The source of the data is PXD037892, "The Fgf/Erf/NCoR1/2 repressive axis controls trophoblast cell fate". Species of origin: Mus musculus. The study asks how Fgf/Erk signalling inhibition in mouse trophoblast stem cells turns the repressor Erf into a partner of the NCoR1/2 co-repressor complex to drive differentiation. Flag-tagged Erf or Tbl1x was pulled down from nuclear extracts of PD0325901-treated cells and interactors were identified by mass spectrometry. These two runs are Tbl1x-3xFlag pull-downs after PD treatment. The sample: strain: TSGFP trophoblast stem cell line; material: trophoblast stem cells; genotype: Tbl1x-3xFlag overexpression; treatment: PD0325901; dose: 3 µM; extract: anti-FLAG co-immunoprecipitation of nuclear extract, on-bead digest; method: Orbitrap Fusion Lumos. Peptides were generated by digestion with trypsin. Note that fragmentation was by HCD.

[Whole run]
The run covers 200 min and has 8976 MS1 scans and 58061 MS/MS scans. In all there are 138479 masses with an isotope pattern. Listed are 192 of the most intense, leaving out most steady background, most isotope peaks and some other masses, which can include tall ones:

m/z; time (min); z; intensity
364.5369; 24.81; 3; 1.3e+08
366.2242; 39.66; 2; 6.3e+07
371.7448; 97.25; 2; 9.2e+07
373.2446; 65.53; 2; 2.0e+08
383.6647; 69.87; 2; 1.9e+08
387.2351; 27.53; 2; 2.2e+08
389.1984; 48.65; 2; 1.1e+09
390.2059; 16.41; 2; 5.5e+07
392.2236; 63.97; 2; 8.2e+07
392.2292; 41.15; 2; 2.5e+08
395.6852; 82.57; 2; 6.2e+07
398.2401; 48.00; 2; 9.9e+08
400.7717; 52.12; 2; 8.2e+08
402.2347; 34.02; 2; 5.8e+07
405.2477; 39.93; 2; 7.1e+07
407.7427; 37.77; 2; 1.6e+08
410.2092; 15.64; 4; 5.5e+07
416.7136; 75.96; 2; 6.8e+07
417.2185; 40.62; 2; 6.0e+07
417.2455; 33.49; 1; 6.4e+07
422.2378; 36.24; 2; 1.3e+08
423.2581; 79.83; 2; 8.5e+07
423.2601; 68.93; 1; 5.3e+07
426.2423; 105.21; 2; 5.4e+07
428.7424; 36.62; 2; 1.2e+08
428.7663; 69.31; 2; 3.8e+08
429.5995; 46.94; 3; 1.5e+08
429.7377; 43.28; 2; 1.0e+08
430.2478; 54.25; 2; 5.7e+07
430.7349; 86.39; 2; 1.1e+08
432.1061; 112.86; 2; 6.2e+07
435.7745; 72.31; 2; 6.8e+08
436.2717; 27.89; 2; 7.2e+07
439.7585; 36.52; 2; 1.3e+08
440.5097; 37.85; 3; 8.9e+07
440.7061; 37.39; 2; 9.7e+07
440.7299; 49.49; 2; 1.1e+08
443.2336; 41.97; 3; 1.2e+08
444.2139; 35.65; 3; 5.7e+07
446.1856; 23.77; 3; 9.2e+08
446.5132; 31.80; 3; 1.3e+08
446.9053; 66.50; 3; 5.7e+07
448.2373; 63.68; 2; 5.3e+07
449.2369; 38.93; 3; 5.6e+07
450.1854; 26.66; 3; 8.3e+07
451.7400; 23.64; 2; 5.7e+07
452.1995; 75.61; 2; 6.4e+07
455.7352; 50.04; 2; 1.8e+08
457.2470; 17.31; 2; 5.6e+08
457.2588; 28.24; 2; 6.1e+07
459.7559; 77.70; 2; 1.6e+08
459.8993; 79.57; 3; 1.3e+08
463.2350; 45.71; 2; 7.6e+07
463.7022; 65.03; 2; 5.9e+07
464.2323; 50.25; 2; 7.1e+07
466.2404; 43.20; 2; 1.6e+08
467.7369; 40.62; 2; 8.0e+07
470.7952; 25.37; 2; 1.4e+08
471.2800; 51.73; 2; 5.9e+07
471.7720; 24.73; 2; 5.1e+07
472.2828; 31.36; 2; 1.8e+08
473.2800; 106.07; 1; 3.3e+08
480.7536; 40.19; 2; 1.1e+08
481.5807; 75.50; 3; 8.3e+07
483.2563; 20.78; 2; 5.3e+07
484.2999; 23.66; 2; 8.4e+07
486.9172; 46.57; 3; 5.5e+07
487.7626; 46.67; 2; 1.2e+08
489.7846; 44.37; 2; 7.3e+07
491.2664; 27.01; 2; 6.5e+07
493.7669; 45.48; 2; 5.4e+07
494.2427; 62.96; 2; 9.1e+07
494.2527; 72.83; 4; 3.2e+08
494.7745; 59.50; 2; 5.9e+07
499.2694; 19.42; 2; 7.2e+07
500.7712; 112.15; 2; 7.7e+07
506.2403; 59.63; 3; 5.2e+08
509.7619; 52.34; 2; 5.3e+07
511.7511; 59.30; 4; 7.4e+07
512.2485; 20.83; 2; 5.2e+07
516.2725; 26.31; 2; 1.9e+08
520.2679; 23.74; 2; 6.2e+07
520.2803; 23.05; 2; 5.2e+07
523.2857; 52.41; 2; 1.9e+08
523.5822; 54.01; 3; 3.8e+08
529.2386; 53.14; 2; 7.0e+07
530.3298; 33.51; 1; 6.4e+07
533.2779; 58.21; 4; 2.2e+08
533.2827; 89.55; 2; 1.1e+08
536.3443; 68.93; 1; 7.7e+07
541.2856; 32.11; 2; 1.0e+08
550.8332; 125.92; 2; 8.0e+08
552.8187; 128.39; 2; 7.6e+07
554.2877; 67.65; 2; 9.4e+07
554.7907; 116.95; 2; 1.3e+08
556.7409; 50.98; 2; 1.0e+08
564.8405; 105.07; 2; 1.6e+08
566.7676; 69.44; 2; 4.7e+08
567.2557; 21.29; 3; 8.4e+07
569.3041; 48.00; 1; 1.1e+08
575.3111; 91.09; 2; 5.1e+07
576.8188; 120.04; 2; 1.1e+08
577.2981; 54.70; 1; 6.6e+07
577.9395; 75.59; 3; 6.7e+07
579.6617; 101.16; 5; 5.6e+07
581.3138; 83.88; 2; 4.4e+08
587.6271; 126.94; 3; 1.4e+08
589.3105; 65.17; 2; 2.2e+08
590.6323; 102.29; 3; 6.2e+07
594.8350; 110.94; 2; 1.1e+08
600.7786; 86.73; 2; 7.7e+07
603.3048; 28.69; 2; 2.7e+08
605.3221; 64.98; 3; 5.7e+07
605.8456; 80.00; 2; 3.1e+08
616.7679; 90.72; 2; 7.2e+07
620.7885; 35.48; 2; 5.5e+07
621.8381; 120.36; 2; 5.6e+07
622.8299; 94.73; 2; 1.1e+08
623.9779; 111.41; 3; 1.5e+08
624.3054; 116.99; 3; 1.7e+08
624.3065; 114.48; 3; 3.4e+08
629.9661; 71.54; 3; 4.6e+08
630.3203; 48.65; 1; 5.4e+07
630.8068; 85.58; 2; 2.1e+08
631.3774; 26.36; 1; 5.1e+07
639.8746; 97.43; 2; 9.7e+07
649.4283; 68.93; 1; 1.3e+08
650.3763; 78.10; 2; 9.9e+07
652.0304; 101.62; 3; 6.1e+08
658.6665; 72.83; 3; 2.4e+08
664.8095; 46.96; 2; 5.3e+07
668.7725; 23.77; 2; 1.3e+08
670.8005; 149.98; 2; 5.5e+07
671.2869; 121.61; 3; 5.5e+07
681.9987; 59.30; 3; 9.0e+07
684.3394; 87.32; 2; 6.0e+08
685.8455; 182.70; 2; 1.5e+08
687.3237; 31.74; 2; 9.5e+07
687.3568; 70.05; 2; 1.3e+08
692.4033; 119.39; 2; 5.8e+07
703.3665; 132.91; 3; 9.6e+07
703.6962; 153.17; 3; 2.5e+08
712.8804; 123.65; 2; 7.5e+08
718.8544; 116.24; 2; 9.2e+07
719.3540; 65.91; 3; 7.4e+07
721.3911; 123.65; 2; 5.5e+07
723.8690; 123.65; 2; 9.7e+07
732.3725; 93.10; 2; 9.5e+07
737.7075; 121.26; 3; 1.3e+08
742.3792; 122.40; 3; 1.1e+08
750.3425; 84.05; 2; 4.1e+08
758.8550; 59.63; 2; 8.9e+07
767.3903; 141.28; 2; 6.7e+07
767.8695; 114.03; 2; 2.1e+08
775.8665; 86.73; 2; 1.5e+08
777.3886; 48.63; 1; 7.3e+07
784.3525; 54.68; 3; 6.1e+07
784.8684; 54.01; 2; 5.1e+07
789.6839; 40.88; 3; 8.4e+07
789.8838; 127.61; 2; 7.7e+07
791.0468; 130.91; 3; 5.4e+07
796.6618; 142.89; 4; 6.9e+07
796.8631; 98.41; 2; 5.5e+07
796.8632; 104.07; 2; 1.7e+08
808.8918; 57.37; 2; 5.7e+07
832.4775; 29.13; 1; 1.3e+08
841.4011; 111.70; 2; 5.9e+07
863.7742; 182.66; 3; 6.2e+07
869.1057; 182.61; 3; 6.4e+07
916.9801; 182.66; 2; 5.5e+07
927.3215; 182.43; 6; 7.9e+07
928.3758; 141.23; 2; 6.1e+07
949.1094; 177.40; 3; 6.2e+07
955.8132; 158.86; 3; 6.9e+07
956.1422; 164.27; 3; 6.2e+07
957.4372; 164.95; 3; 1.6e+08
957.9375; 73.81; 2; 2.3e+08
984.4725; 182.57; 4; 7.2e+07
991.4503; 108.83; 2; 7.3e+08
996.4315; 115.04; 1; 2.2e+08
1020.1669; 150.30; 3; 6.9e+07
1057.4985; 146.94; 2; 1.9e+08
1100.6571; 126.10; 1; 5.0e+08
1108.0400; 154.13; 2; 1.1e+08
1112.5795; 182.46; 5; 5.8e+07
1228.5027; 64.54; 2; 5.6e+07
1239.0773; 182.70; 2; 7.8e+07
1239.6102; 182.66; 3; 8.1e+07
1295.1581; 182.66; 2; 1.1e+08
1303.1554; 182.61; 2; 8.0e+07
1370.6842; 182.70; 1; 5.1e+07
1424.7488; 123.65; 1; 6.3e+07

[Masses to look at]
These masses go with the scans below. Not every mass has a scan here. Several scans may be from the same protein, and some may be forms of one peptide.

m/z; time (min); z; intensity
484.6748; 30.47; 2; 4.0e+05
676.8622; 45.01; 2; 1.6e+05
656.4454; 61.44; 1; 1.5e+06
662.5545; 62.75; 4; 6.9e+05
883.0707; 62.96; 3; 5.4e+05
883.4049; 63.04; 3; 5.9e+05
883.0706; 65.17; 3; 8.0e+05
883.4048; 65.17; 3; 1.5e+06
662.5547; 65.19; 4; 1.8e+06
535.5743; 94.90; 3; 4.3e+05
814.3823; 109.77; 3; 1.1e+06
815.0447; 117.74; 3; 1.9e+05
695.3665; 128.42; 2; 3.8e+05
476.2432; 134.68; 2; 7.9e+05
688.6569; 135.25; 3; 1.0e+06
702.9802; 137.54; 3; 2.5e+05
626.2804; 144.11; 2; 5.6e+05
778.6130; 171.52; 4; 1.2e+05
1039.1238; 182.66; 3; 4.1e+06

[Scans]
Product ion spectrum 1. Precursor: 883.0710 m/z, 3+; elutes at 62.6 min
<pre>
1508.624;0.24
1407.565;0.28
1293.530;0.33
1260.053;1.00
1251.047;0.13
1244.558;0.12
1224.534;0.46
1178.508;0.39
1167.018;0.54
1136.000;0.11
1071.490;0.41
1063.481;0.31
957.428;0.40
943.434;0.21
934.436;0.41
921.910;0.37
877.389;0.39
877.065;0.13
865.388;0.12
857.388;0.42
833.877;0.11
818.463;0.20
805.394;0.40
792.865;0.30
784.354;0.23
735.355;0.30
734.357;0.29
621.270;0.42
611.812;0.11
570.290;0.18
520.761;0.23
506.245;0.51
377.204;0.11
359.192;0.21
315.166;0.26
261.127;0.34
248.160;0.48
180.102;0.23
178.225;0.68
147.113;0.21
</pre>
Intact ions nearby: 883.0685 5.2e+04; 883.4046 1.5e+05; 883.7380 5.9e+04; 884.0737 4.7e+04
Ions assigned:
147.11 → y1
248.16 → y2
377.20 → y3
506.25 → y4
621.27 → y5
734.36 → y6
805.39 → y7
934.44 → y8
1063.48 → y9
1178.51 → y10
1293.53 → y11
1407.57 → y12
1508.62 → y13
1167.02 → y21++
1224.53 → y22++
1260.05 → y23++
315.17 → b3
520.76 → b10++
570.29 → b11++
735.36 → b14++
792.87 → b15++
857.39 → b16++
921.91 → b17++
957.43 → b18++
1071.49 → b20++
1136.00 → b21++
1251.05 → b23++
359.19 → y3-H2O
180.10 → y3-H2O++
611.81 → b12-H2O++
784.35 → b15-NH3++
877.07 → p-H2O+++
877.39 → p-NH3+++
Sequences that fit: {"KAN[+0.9840]GNARPETVTNDDEEALDEETK": "98%"}

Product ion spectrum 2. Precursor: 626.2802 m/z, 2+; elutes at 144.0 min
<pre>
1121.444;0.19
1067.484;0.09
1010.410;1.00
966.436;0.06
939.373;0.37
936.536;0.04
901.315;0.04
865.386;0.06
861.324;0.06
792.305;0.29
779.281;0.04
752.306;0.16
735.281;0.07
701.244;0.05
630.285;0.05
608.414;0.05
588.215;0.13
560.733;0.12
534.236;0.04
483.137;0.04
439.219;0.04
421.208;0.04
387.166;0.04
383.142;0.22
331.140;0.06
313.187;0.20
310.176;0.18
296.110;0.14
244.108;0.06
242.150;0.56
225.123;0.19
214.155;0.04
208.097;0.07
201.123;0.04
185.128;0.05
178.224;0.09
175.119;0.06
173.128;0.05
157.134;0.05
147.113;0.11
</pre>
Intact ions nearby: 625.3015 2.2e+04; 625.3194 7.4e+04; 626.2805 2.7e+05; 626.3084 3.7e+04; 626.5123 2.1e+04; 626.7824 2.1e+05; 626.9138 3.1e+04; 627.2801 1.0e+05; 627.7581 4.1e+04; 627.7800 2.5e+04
Ions assigned:
147.11 → y1
310.18 → y2
439.22 → y3
588.22 → y4
735.28 → y5
792.31 → y6
939.37 → y7
1010.41 → y8
242.15 → b2
313.19 → b3
421.21 → y3-H2O
1121.44 → y9-NH3
560.73 → y9-H2O++
225.12 → b2-NH3
214.16 → a2
483.14 → int GFC[+45.9877]E
Sequences that fit: {"LQAFGFC[+45.9877]EYK": "99%"}
Probably co-isolated: ALTTLC[+45.9877]ELADR/2 at m/z 626.31, with y1 175.12, b2 185.13, y6 752.31, y7 865.39, y8 966.44, y9 1067.48

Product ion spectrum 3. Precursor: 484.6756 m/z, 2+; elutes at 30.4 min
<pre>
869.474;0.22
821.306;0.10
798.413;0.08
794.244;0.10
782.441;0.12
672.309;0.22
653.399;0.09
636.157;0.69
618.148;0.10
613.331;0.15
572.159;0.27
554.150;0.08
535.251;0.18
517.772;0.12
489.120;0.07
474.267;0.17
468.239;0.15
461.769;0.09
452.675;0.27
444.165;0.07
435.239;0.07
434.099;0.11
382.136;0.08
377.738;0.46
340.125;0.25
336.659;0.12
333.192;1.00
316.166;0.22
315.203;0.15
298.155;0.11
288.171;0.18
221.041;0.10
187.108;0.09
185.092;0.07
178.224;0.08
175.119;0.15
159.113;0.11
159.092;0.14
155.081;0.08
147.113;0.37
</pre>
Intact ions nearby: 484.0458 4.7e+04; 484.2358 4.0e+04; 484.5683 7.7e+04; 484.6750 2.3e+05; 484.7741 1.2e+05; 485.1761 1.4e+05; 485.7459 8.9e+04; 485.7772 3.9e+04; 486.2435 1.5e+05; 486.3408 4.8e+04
Ions assigned:
147.11 → y1
333.19 → y2
535.25 → y4
672.31 → y5
336.66 → y5++
821.31 → y6
434.10 → b3
636.16 → b5
316.17 → y2-NH3
572.16 → b5-CH4SO
618.15 → b5-H2O
452.68 → p-CH4SO++
340.13 → int HSD
489.12 → int C[+45.9877]HSD
159.09 → immonium W
Sequences that fit: {"M[+15.9949]C[+45.9877]HSDWK": "99%"}

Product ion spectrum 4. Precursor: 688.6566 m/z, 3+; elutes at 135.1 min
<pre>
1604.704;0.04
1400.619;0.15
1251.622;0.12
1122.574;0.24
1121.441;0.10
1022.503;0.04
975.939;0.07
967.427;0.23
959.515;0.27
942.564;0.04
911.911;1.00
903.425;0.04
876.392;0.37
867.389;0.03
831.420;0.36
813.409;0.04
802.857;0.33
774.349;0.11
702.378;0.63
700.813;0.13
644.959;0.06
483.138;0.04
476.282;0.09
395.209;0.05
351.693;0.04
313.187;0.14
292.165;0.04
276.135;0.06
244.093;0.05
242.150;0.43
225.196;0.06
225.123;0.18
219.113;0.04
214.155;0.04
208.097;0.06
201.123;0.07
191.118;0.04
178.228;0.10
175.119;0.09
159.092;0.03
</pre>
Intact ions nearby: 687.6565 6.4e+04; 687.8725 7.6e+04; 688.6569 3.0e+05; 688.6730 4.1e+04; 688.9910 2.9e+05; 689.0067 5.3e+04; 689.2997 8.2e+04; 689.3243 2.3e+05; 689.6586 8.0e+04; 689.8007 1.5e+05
Against scan 2, the neutral mass is about 812.40 Da heavier. Recurring here: scan 2's b2 and b3. Moved by the same mass: that scan's y1 to 959.52 (y8 here), y2 to 1122.57 (y9 here), y3 to 1251.62 (y10 here), y4 to 1400.62 (y11 here), y6 to 1604.70 (y13 here).
Ions assigned:
175.12 → y1
476.28 → y4
702.38 → y6
351.69 → y6++
831.42 → y7
959.52 → y8
1122.57 → y9
1251.62 → y10
1400.62 → y11
700.81 → y11++
774.35 → y12++
1604.70 → y13
802.86 → y13++
876.39 → y14++
911.91 → y15++
975.94 → y16++
242.15 → b2
313.19 → b3
813.41 → y7-H2O
867.39 → y14-H2O++
967.43 → y16-NH3++
225.12 → b2-NH3
214.16 → a2
191.12 → int AF-CO
219.11 → int AF
276.14 → int AFG
292.17 → int YK
483.14 → int GFC[+45.9877]E
Sequences that fit: {"LQAFGFC[+45.9877]EYKEPESTLR": "99%"}

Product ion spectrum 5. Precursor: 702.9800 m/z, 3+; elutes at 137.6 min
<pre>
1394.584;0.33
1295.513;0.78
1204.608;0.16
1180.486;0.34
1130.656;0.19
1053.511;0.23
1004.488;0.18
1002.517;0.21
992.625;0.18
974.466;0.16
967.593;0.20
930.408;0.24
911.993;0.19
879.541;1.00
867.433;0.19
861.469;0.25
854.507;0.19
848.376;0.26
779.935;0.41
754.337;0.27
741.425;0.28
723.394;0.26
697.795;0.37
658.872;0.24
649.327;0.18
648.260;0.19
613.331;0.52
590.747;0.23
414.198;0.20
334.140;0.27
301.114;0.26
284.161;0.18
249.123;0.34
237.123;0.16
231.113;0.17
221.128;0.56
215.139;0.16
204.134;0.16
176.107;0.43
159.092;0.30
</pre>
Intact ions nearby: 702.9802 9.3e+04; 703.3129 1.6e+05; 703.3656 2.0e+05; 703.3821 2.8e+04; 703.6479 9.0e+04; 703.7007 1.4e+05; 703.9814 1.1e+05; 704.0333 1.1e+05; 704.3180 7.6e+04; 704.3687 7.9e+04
Ions assigned:
204.13 → y2
649.33 → y6
974.47 → y9
1180.49 → y11
590.75 → y11++
1295.51 → y12
648.26 → y12++
1394.58 → y13
697.80 → y13++
754.34 → y14++
848.38 → y16++
249.12 → b2
231.11 → b2-H2O
221.13 → a2
215.14 → int TL
159.09 → immonium W
Sequences that fit: {"FTYSTLVDGC[+45.9877]TSHTGTWGK": "99%"}

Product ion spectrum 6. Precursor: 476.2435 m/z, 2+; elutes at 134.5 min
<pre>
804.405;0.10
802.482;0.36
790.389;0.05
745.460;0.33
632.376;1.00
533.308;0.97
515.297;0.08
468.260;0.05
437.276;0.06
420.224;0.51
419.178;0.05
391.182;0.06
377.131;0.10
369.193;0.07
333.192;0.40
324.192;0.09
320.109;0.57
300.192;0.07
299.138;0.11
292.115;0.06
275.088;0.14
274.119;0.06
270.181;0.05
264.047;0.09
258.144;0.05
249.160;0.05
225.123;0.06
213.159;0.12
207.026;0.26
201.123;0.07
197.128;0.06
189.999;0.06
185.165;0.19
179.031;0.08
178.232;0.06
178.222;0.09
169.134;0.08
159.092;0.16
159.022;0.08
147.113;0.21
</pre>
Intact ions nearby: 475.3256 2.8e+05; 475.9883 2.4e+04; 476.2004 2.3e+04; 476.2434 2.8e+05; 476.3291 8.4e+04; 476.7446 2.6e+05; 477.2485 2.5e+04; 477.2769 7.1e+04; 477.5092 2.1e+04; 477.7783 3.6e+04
Ions assigned:
147.11 → y1
333.19 → y2
420.22 → y3
533.31 → y4
632.38 → y5
745.46 → y6
802.48 → y7
207.03 → b2
320.11 → b3
419.18 → b4
515.30 → y4-H2O
179.03 → a2
292.12 → a3
391.18 → a4
185.17 → int LV-CO
201.12 → int LS
213.16 → int LV
270.18 → int GLV
274.12 → int SW
300.19 → int VLS
159.09 → immonium W
Sequences that fit: {"C[+45.9877]GLVLSWK": "99%"}

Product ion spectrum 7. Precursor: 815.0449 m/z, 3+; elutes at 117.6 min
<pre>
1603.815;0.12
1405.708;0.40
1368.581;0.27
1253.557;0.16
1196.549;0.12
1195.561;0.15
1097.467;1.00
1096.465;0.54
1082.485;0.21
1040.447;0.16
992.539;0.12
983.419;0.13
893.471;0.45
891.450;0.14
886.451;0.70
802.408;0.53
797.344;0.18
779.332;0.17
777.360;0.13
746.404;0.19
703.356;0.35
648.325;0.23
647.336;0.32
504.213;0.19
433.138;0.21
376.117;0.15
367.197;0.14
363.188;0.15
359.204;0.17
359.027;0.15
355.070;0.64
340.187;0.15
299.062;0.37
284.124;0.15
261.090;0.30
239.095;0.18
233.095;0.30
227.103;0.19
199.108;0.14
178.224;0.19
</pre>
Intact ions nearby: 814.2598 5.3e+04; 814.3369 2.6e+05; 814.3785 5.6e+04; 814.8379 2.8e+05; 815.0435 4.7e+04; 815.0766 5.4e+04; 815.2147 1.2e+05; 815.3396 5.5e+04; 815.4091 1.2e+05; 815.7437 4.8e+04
Ions assigned:
363.19 → y3
647.34 → y6
746.40 → y7
893.47 → y8
992.54 → y9
Sequences that fit: {"LKENDEN[+0.9840]C[+45.9877]GPTTTVFVGNISEK via the M+1 peak": "30%", "LKEN[+0.9840]DENC[+45.9877]GPTTTVFVGNISEK via the M+1 peak": "25%"}

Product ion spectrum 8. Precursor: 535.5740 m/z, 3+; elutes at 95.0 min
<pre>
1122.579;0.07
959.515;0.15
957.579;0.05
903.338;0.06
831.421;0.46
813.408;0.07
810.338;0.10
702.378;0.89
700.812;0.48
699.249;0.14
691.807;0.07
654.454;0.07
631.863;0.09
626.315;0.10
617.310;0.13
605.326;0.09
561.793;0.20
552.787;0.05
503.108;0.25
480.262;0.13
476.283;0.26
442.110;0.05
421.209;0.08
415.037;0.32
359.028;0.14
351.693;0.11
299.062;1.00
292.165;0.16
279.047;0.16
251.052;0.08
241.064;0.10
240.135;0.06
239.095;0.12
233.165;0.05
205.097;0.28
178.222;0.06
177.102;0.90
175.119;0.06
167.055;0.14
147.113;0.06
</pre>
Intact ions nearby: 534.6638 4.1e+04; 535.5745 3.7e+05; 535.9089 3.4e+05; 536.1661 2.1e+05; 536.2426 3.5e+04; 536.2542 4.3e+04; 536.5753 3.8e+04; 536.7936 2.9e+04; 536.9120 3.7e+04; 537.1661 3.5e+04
Compared with scan 4, the neutral mass is about 459.25 Da lighter. Shared peaks include that scan's y1, y4, y6, y6++, y7, y8, y9 and y11++.
Ions assigned:
175.12 → y1
476.28 → y4
605.33 → y5
702.38 → y6
351.69 → y6++
831.42 → y7
959.52 → y8
480.26 → y8++
1122.58 → y9
561.79 → y9++
626.32 → y10++
700.81 → y11++
205.10 → b2
903.34 → b7
813.41 → y7-H2O
552.79 → y9-H2O++
617.31 → y10-H2O++
691.81 → y11-H2O++
177.10 → a2
251.05 → int C[+45.9877]E-CO
279.05 → int C[+45.9877]E
292.17 → int YK
421.21 → int EYK
442.11 → int C[+45.9877]EY
Sequences that fit: {"GFC[+45.9877]EYKEPESTLR": "99%"}

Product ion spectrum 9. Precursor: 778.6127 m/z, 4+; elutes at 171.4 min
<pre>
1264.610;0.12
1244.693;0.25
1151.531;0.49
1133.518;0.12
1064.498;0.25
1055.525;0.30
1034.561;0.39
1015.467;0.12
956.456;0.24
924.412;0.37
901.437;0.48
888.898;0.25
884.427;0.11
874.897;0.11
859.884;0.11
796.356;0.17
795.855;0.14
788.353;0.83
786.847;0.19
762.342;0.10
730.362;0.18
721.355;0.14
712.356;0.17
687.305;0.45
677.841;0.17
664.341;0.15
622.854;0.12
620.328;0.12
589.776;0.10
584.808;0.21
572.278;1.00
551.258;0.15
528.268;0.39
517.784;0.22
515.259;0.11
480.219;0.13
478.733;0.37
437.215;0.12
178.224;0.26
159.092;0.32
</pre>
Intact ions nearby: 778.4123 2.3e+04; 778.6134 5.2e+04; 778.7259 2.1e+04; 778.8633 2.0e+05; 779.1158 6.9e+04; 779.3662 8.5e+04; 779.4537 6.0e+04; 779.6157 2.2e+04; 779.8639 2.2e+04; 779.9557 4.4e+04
Ions assigned:
515.26 → y4
572.28 → y5
687.31 → y6
788.35 → y7
901.44 → y8
1064.50 → y9
1151.53 → y10
1264.61 → y11
730.36 → b6
956.46 → b8
478.73 → b8++
1055.53 → b9
528.27 → b9++
584.81 → b10++
620.33 → b11++
677.84 → b12++
721.36 → b13++
795.86 → b14++
888.90 → b15++
924.41 → b16++
1133.52 → y10-H2O
712.36 → b6-H2O
786.85 → b14-H2O++
1015.47 → b18-H2O++
159.09 → immonium W
796.36 → b14++ 13C
Sequences that fit: {"LLHHNDPEVLADSC[+45.9877]WAISYLTDGPNER": "99%"}

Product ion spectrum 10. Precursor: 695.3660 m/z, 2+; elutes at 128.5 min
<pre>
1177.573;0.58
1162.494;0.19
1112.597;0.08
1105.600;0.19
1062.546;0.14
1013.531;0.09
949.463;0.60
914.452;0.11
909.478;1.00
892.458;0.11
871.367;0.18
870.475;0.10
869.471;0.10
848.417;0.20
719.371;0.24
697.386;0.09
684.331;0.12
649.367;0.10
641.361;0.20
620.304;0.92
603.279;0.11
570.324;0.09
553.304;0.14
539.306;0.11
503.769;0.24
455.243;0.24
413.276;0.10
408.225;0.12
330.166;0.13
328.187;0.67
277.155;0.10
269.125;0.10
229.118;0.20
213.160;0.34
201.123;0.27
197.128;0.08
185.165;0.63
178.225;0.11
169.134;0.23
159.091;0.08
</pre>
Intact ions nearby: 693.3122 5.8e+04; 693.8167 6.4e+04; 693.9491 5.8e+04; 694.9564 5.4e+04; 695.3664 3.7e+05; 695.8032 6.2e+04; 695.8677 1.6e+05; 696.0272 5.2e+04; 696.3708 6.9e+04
Ions assigned:
408.23 → y3
620.30 → y5
719.37 → y6
848.42 → y7
949.46 → y8
1062.55 → y9
1177.57 → y10
213.16 → b2
328.19 → b3
603.28 → y5-NH3
185.17 → a2
169.13 → int VP-CO
197.13 → int VP
201.12 → int DI-CO
229.12 → int DI
330.17 → int DIT
Sequences that fit: {"LVDITEVPDFNK": "99%"}

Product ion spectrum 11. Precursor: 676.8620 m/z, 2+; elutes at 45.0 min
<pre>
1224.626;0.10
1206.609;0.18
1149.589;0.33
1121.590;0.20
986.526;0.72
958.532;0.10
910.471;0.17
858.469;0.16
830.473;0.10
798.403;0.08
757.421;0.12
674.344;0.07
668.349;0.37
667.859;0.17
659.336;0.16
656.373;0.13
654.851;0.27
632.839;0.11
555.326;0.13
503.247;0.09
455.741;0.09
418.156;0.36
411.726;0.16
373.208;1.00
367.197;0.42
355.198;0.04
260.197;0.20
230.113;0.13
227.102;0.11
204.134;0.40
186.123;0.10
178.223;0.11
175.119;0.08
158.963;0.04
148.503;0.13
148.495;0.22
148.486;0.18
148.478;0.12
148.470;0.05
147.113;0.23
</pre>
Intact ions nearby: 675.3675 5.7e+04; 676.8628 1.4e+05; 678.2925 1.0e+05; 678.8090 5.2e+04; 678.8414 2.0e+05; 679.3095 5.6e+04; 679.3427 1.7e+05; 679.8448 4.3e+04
Ions assigned:
147.11 → y1
204.13 → y2
367.20 → y3
798.40 → y7
555.33 → b5
656.37 → b6
757.42 → b7
858.47 → b8
986.53 → b9
1149.59 → b10
1206.61 → b11
186.12 → y2-H2O
1121.59 → y10-H2O
830.47 → a8
958.53 → a9
667.86 → p-H2O++
668.35 → p-NH3++
230.11 → int TQ
Sequences that fit: {"RGEVLTTTQYGK": "99%"}

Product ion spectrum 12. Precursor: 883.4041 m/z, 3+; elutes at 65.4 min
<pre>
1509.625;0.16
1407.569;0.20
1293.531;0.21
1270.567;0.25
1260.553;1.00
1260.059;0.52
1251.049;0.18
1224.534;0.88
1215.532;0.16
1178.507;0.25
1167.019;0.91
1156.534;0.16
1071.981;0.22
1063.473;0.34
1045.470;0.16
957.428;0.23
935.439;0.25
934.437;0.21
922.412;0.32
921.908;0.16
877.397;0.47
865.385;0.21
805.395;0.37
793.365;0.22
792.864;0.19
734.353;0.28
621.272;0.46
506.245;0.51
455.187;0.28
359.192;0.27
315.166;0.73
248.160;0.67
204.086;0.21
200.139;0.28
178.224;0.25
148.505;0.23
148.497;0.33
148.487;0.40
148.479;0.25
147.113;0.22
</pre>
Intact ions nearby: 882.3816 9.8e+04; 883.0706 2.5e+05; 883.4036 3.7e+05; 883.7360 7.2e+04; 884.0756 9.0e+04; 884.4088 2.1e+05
Ions assigned:
147.11 → y1
248.16 → y2
506.25 → y4
621.27 → y5
734.35 → y6
805.40 → y7
934.44 → y8
1063.47 → y9
1178.51 → y10
1293.53 → y11
1407.57 → y12
1167.02 → y21++
1224.53 → y22++
1260.06 → y23++
200.14 → b2
315.17 → b3
792.86 → b15++
921.91 → b17++
957.43 → b18++
1251.05 → b23++
359.19 → y3-H2O
1045.47 → y9-H2O
1215.53 → y22-H2O++
877.40 → p-NH3+++
793.37 → b15++ 13C
922.41 → b17++ 13C
935.44 → y8 13C
1260.55 → y23++ 13C
Sequences that fit: {"KAN[+0.9840]GNARPETVTNDDEEALDEETK via the M+1 peak": "90%"}

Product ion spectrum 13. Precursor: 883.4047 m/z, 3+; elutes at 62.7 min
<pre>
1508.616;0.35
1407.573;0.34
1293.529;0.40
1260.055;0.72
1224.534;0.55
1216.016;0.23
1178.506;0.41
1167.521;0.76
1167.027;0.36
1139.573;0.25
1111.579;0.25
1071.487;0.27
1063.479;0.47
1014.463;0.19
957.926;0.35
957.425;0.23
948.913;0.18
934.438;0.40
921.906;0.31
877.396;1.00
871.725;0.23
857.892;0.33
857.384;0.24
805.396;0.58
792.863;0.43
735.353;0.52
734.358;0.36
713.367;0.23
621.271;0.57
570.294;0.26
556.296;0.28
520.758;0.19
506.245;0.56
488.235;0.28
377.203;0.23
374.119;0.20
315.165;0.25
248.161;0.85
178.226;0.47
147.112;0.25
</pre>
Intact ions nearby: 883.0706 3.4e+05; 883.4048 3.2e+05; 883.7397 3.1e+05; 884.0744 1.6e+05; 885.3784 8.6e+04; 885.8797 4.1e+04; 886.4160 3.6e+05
Ions assigned:
147.11 → y1
248.16 → y2
377.20 → y3
506.25 → y4
621.27 → y5
734.36 → y6
805.40 → y7
934.44 → y8
1063.48 → y9
1178.51 → y10
1293.53 → y11
1407.57 → y12
1508.62 → y13
1167.03 → y21++
1224.53 → y22++
1260.06 → y23++
315.17 → b3
713.37 → b7
520.76 → b10++
1139.57 → b11
570.29 → b11++
735.35 → b14++
792.86 → b15++
857.38 → b16++
921.91 → b17++
957.43 → b18++
1071.49 → b20++
488.24 → y4-H2O
1216.02 → y22-NH3++
948.91 → b18-NH3++
1111.58 → a11
877.40 → p-NH3+++
374.12 → int DEE
857.89 → b16++ 13C
957.93 → b18++ 13C
1167.52 → y21++ 13C
Sequences that fit: {"KAN[+0.9840]GNARPETVTNDDEEALDEETK via the M+1 peak": "90%"}

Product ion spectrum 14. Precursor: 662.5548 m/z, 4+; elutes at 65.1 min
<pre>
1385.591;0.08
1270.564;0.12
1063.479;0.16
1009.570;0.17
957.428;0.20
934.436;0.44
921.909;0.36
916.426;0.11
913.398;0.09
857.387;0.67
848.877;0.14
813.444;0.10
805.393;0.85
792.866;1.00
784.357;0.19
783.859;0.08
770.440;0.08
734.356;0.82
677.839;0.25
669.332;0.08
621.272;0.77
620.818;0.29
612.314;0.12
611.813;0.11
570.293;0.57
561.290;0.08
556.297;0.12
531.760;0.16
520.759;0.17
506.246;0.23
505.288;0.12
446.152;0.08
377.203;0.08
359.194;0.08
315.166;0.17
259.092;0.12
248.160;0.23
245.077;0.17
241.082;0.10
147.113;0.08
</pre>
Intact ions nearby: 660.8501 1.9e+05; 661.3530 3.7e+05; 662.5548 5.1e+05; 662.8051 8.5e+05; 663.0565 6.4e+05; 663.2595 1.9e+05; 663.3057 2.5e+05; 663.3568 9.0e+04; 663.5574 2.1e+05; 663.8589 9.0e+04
The same neutral mass as scan 1, in a different charge state, but 2 min later. The peaks in common include that scan's y2, y3, y4, y5, y6, y7, y8 and y9.
Ions assigned:
147.11 → y1
248.16 → y2
377.20 → y3
506.25 → y4
621.27 → y5
734.36 → y6
805.39 → y7
934.44 → y8
1063.48 → y9
315.17 → b3
520.76 → b10++
570.29 → b11++
620.82 → b12++
677.84 → b13++
792.87 → b15++
857.39 → b16++
921.91 → b17++
957.43 → b18++
359.19 → y3-H2O
916.43 → y8-H2O
561.29 → b11-H2O++
611.81 → b12-H2O++
669.33 → b13-NH3++
783.86 → b15-H2O++
784.36 → b15-NH3++
848.88 → b16-NH3++
913.40 → b17-NH3++
241.08 → int EE-H2O
245.08 → int DE
259.09 → int EE
446.15 → int TNDD
612.31 → b12-H2O++ 13C
Sequences that fit: {"KAN[+0.9840]GNARPETVTNDDEEALDEETK": "95%"}

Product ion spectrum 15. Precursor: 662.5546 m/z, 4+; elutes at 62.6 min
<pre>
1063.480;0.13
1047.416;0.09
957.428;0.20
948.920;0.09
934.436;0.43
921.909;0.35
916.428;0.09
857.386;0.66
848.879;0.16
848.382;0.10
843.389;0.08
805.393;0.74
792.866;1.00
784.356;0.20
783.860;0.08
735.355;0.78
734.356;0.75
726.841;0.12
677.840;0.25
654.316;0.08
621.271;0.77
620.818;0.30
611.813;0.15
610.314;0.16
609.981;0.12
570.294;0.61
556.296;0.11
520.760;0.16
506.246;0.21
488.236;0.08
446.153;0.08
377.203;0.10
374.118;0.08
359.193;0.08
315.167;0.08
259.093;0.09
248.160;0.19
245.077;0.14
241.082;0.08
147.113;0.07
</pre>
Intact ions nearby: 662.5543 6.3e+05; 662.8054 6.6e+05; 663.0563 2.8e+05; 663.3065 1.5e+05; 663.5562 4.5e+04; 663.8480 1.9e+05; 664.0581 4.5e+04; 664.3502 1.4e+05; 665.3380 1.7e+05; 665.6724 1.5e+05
The same precursor as scan 14, but 2 min earlier. Recurring here: scan 14's y2, y3, y4, y5, y6, y7, y8 and y9.
Ions assigned:
147.11 → y1
248.16 → y2
377.20 → y3
506.25 → y4
621.27 → y5
734.36 → y6
805.39 → y7
934.44 → y8
1063.48 → y9
315.17 → b3
520.76 → b10++
570.29 → b11++
620.82 → b12++
677.84 → b13++
735.36 → b14++
792.87 → b15++
857.39 → b16++
921.91 → b17++
957.43 → b18++
359.19 → y3-H2O
488.24 → y4-H2O
916.43 → y8-H2O
611.81 → b12-H2O++
726.84 → b14-NH3++
783.86 → b15-H2O++
784.36 → b15-NH3++
848.38 → b16-H2O++
848.88 → b16-NH3++
948.92 → b18-NH3++
241.08 → int EE-H2O
245.08 → int DE
259.09 → int EE
374.12 → int DEE
446.15 → int TNDD
Sequences that fit: {"KAN[+0.9840]GNARPETVTNDDEEALDEETK": "90%"}

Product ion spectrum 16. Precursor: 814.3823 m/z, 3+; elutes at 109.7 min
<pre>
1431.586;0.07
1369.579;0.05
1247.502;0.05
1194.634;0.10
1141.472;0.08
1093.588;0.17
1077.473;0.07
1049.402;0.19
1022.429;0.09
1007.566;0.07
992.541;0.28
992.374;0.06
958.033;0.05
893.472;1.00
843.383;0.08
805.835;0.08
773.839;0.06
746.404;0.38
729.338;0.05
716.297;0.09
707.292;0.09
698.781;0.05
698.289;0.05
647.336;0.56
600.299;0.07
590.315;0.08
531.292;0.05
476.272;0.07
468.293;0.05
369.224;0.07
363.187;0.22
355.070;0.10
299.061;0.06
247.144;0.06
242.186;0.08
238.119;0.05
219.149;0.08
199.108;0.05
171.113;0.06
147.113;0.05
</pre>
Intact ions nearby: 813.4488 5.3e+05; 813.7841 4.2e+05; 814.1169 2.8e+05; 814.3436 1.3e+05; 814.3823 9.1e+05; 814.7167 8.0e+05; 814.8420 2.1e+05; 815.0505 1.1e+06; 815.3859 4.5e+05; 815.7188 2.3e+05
Ions assigned:
147.11 → y1
363.19 → y3
476.27 → y4
590.32 → y5
647.34 → y6
746.40 → y7
893.47 → y8
992.54 → y9
1093.59 → y10
1194.63 → y11
242.19 → b2
600.30 → b5
729.34 → b6
843.38 → b7
992.37 → b8
1049.40 → b9
1247.50 → b11
1431.59 → b13-H2O
716.30 → b13-H2O++
171.11 → int PT-CO
199.11 → int PT
219.15 → int VF-CO
247.14 → int VF
Sequences that fit: {"LKENDENC[+45.9877]GPTTTVFVGNISEK": "99%"}

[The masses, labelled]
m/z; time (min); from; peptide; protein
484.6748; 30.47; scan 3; M[+15.9949]C[+45.9877]HSDWK; Col1a1
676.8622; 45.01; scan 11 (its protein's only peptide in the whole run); RGEVLTTTQYGK; Nufip1 (rests on one peptide)
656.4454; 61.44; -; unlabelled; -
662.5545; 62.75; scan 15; KAN[+0.9840]GNARPETVTNDDEEALDEETK; Rbm25
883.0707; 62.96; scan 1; KAN[+0.9840]GNARPETVTNDDEEALDEETK; Rbm25
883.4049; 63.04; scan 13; KAN[+0.9840]GNARPETVTNDDEEALDEETK via the M+1 peak; Rbm25
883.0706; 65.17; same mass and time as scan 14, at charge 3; KAN[+0.9840]GNARPETVTNDDEEALDEETK; Rbm25
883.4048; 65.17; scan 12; KAN[+0.9840]GNARPETVTNDDEEALDEETK via the M+1 peak; Rbm25
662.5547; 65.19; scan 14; KAN[+0.9840]GNARPETVTNDDEEALDEETK; Rbm25
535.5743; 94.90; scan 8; GFC[+45.9877]EYKEPESTLR; Rbm25
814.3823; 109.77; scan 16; LKENDENC[+45.9877]GPTTTVFVGNISEK; Rbm25
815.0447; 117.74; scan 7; LKENDEN[+0.9840]C[+45.9877]GPTTTVFVGNISEK via the M+1 peak (only a guess); Rbm25, if the peptide is right
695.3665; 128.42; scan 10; LVDITEVPDFNK; Txnl4a
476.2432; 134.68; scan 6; C[+45.9877]GLVLSWK; Rbm25
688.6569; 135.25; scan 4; LQAFGFC[+45.9877]EYKEPESTLR; Rbm25
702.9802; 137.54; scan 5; FTYSTLVDGC[+45.9877]TSHTGTWGK; Col1a1
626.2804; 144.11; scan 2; LQAFGFC[+45.9877]EYK; Rbm25
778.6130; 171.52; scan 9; LLHHNDPEVLADSC[+45.9877]WAISYLTDGPNER; Kpna2
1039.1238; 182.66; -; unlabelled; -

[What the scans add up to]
- Scans 1, 2, 4, 6, 8, 12, 13, 14, 15 and 16: 6 peptides of RNA-binding protein 25 (Rbm25, B2RY56). These scans cover residues 76-97, 110-117, 126-142 and 177-200 of its 838 residues. Scan 7 may belong here too.
- Scans 3 and 5: 2 peptides of Collagen alpha-1(I) chain (Col1a1, P11087). These scans cover residues 1253-1259 and 1395-1413 of its 1453 residues.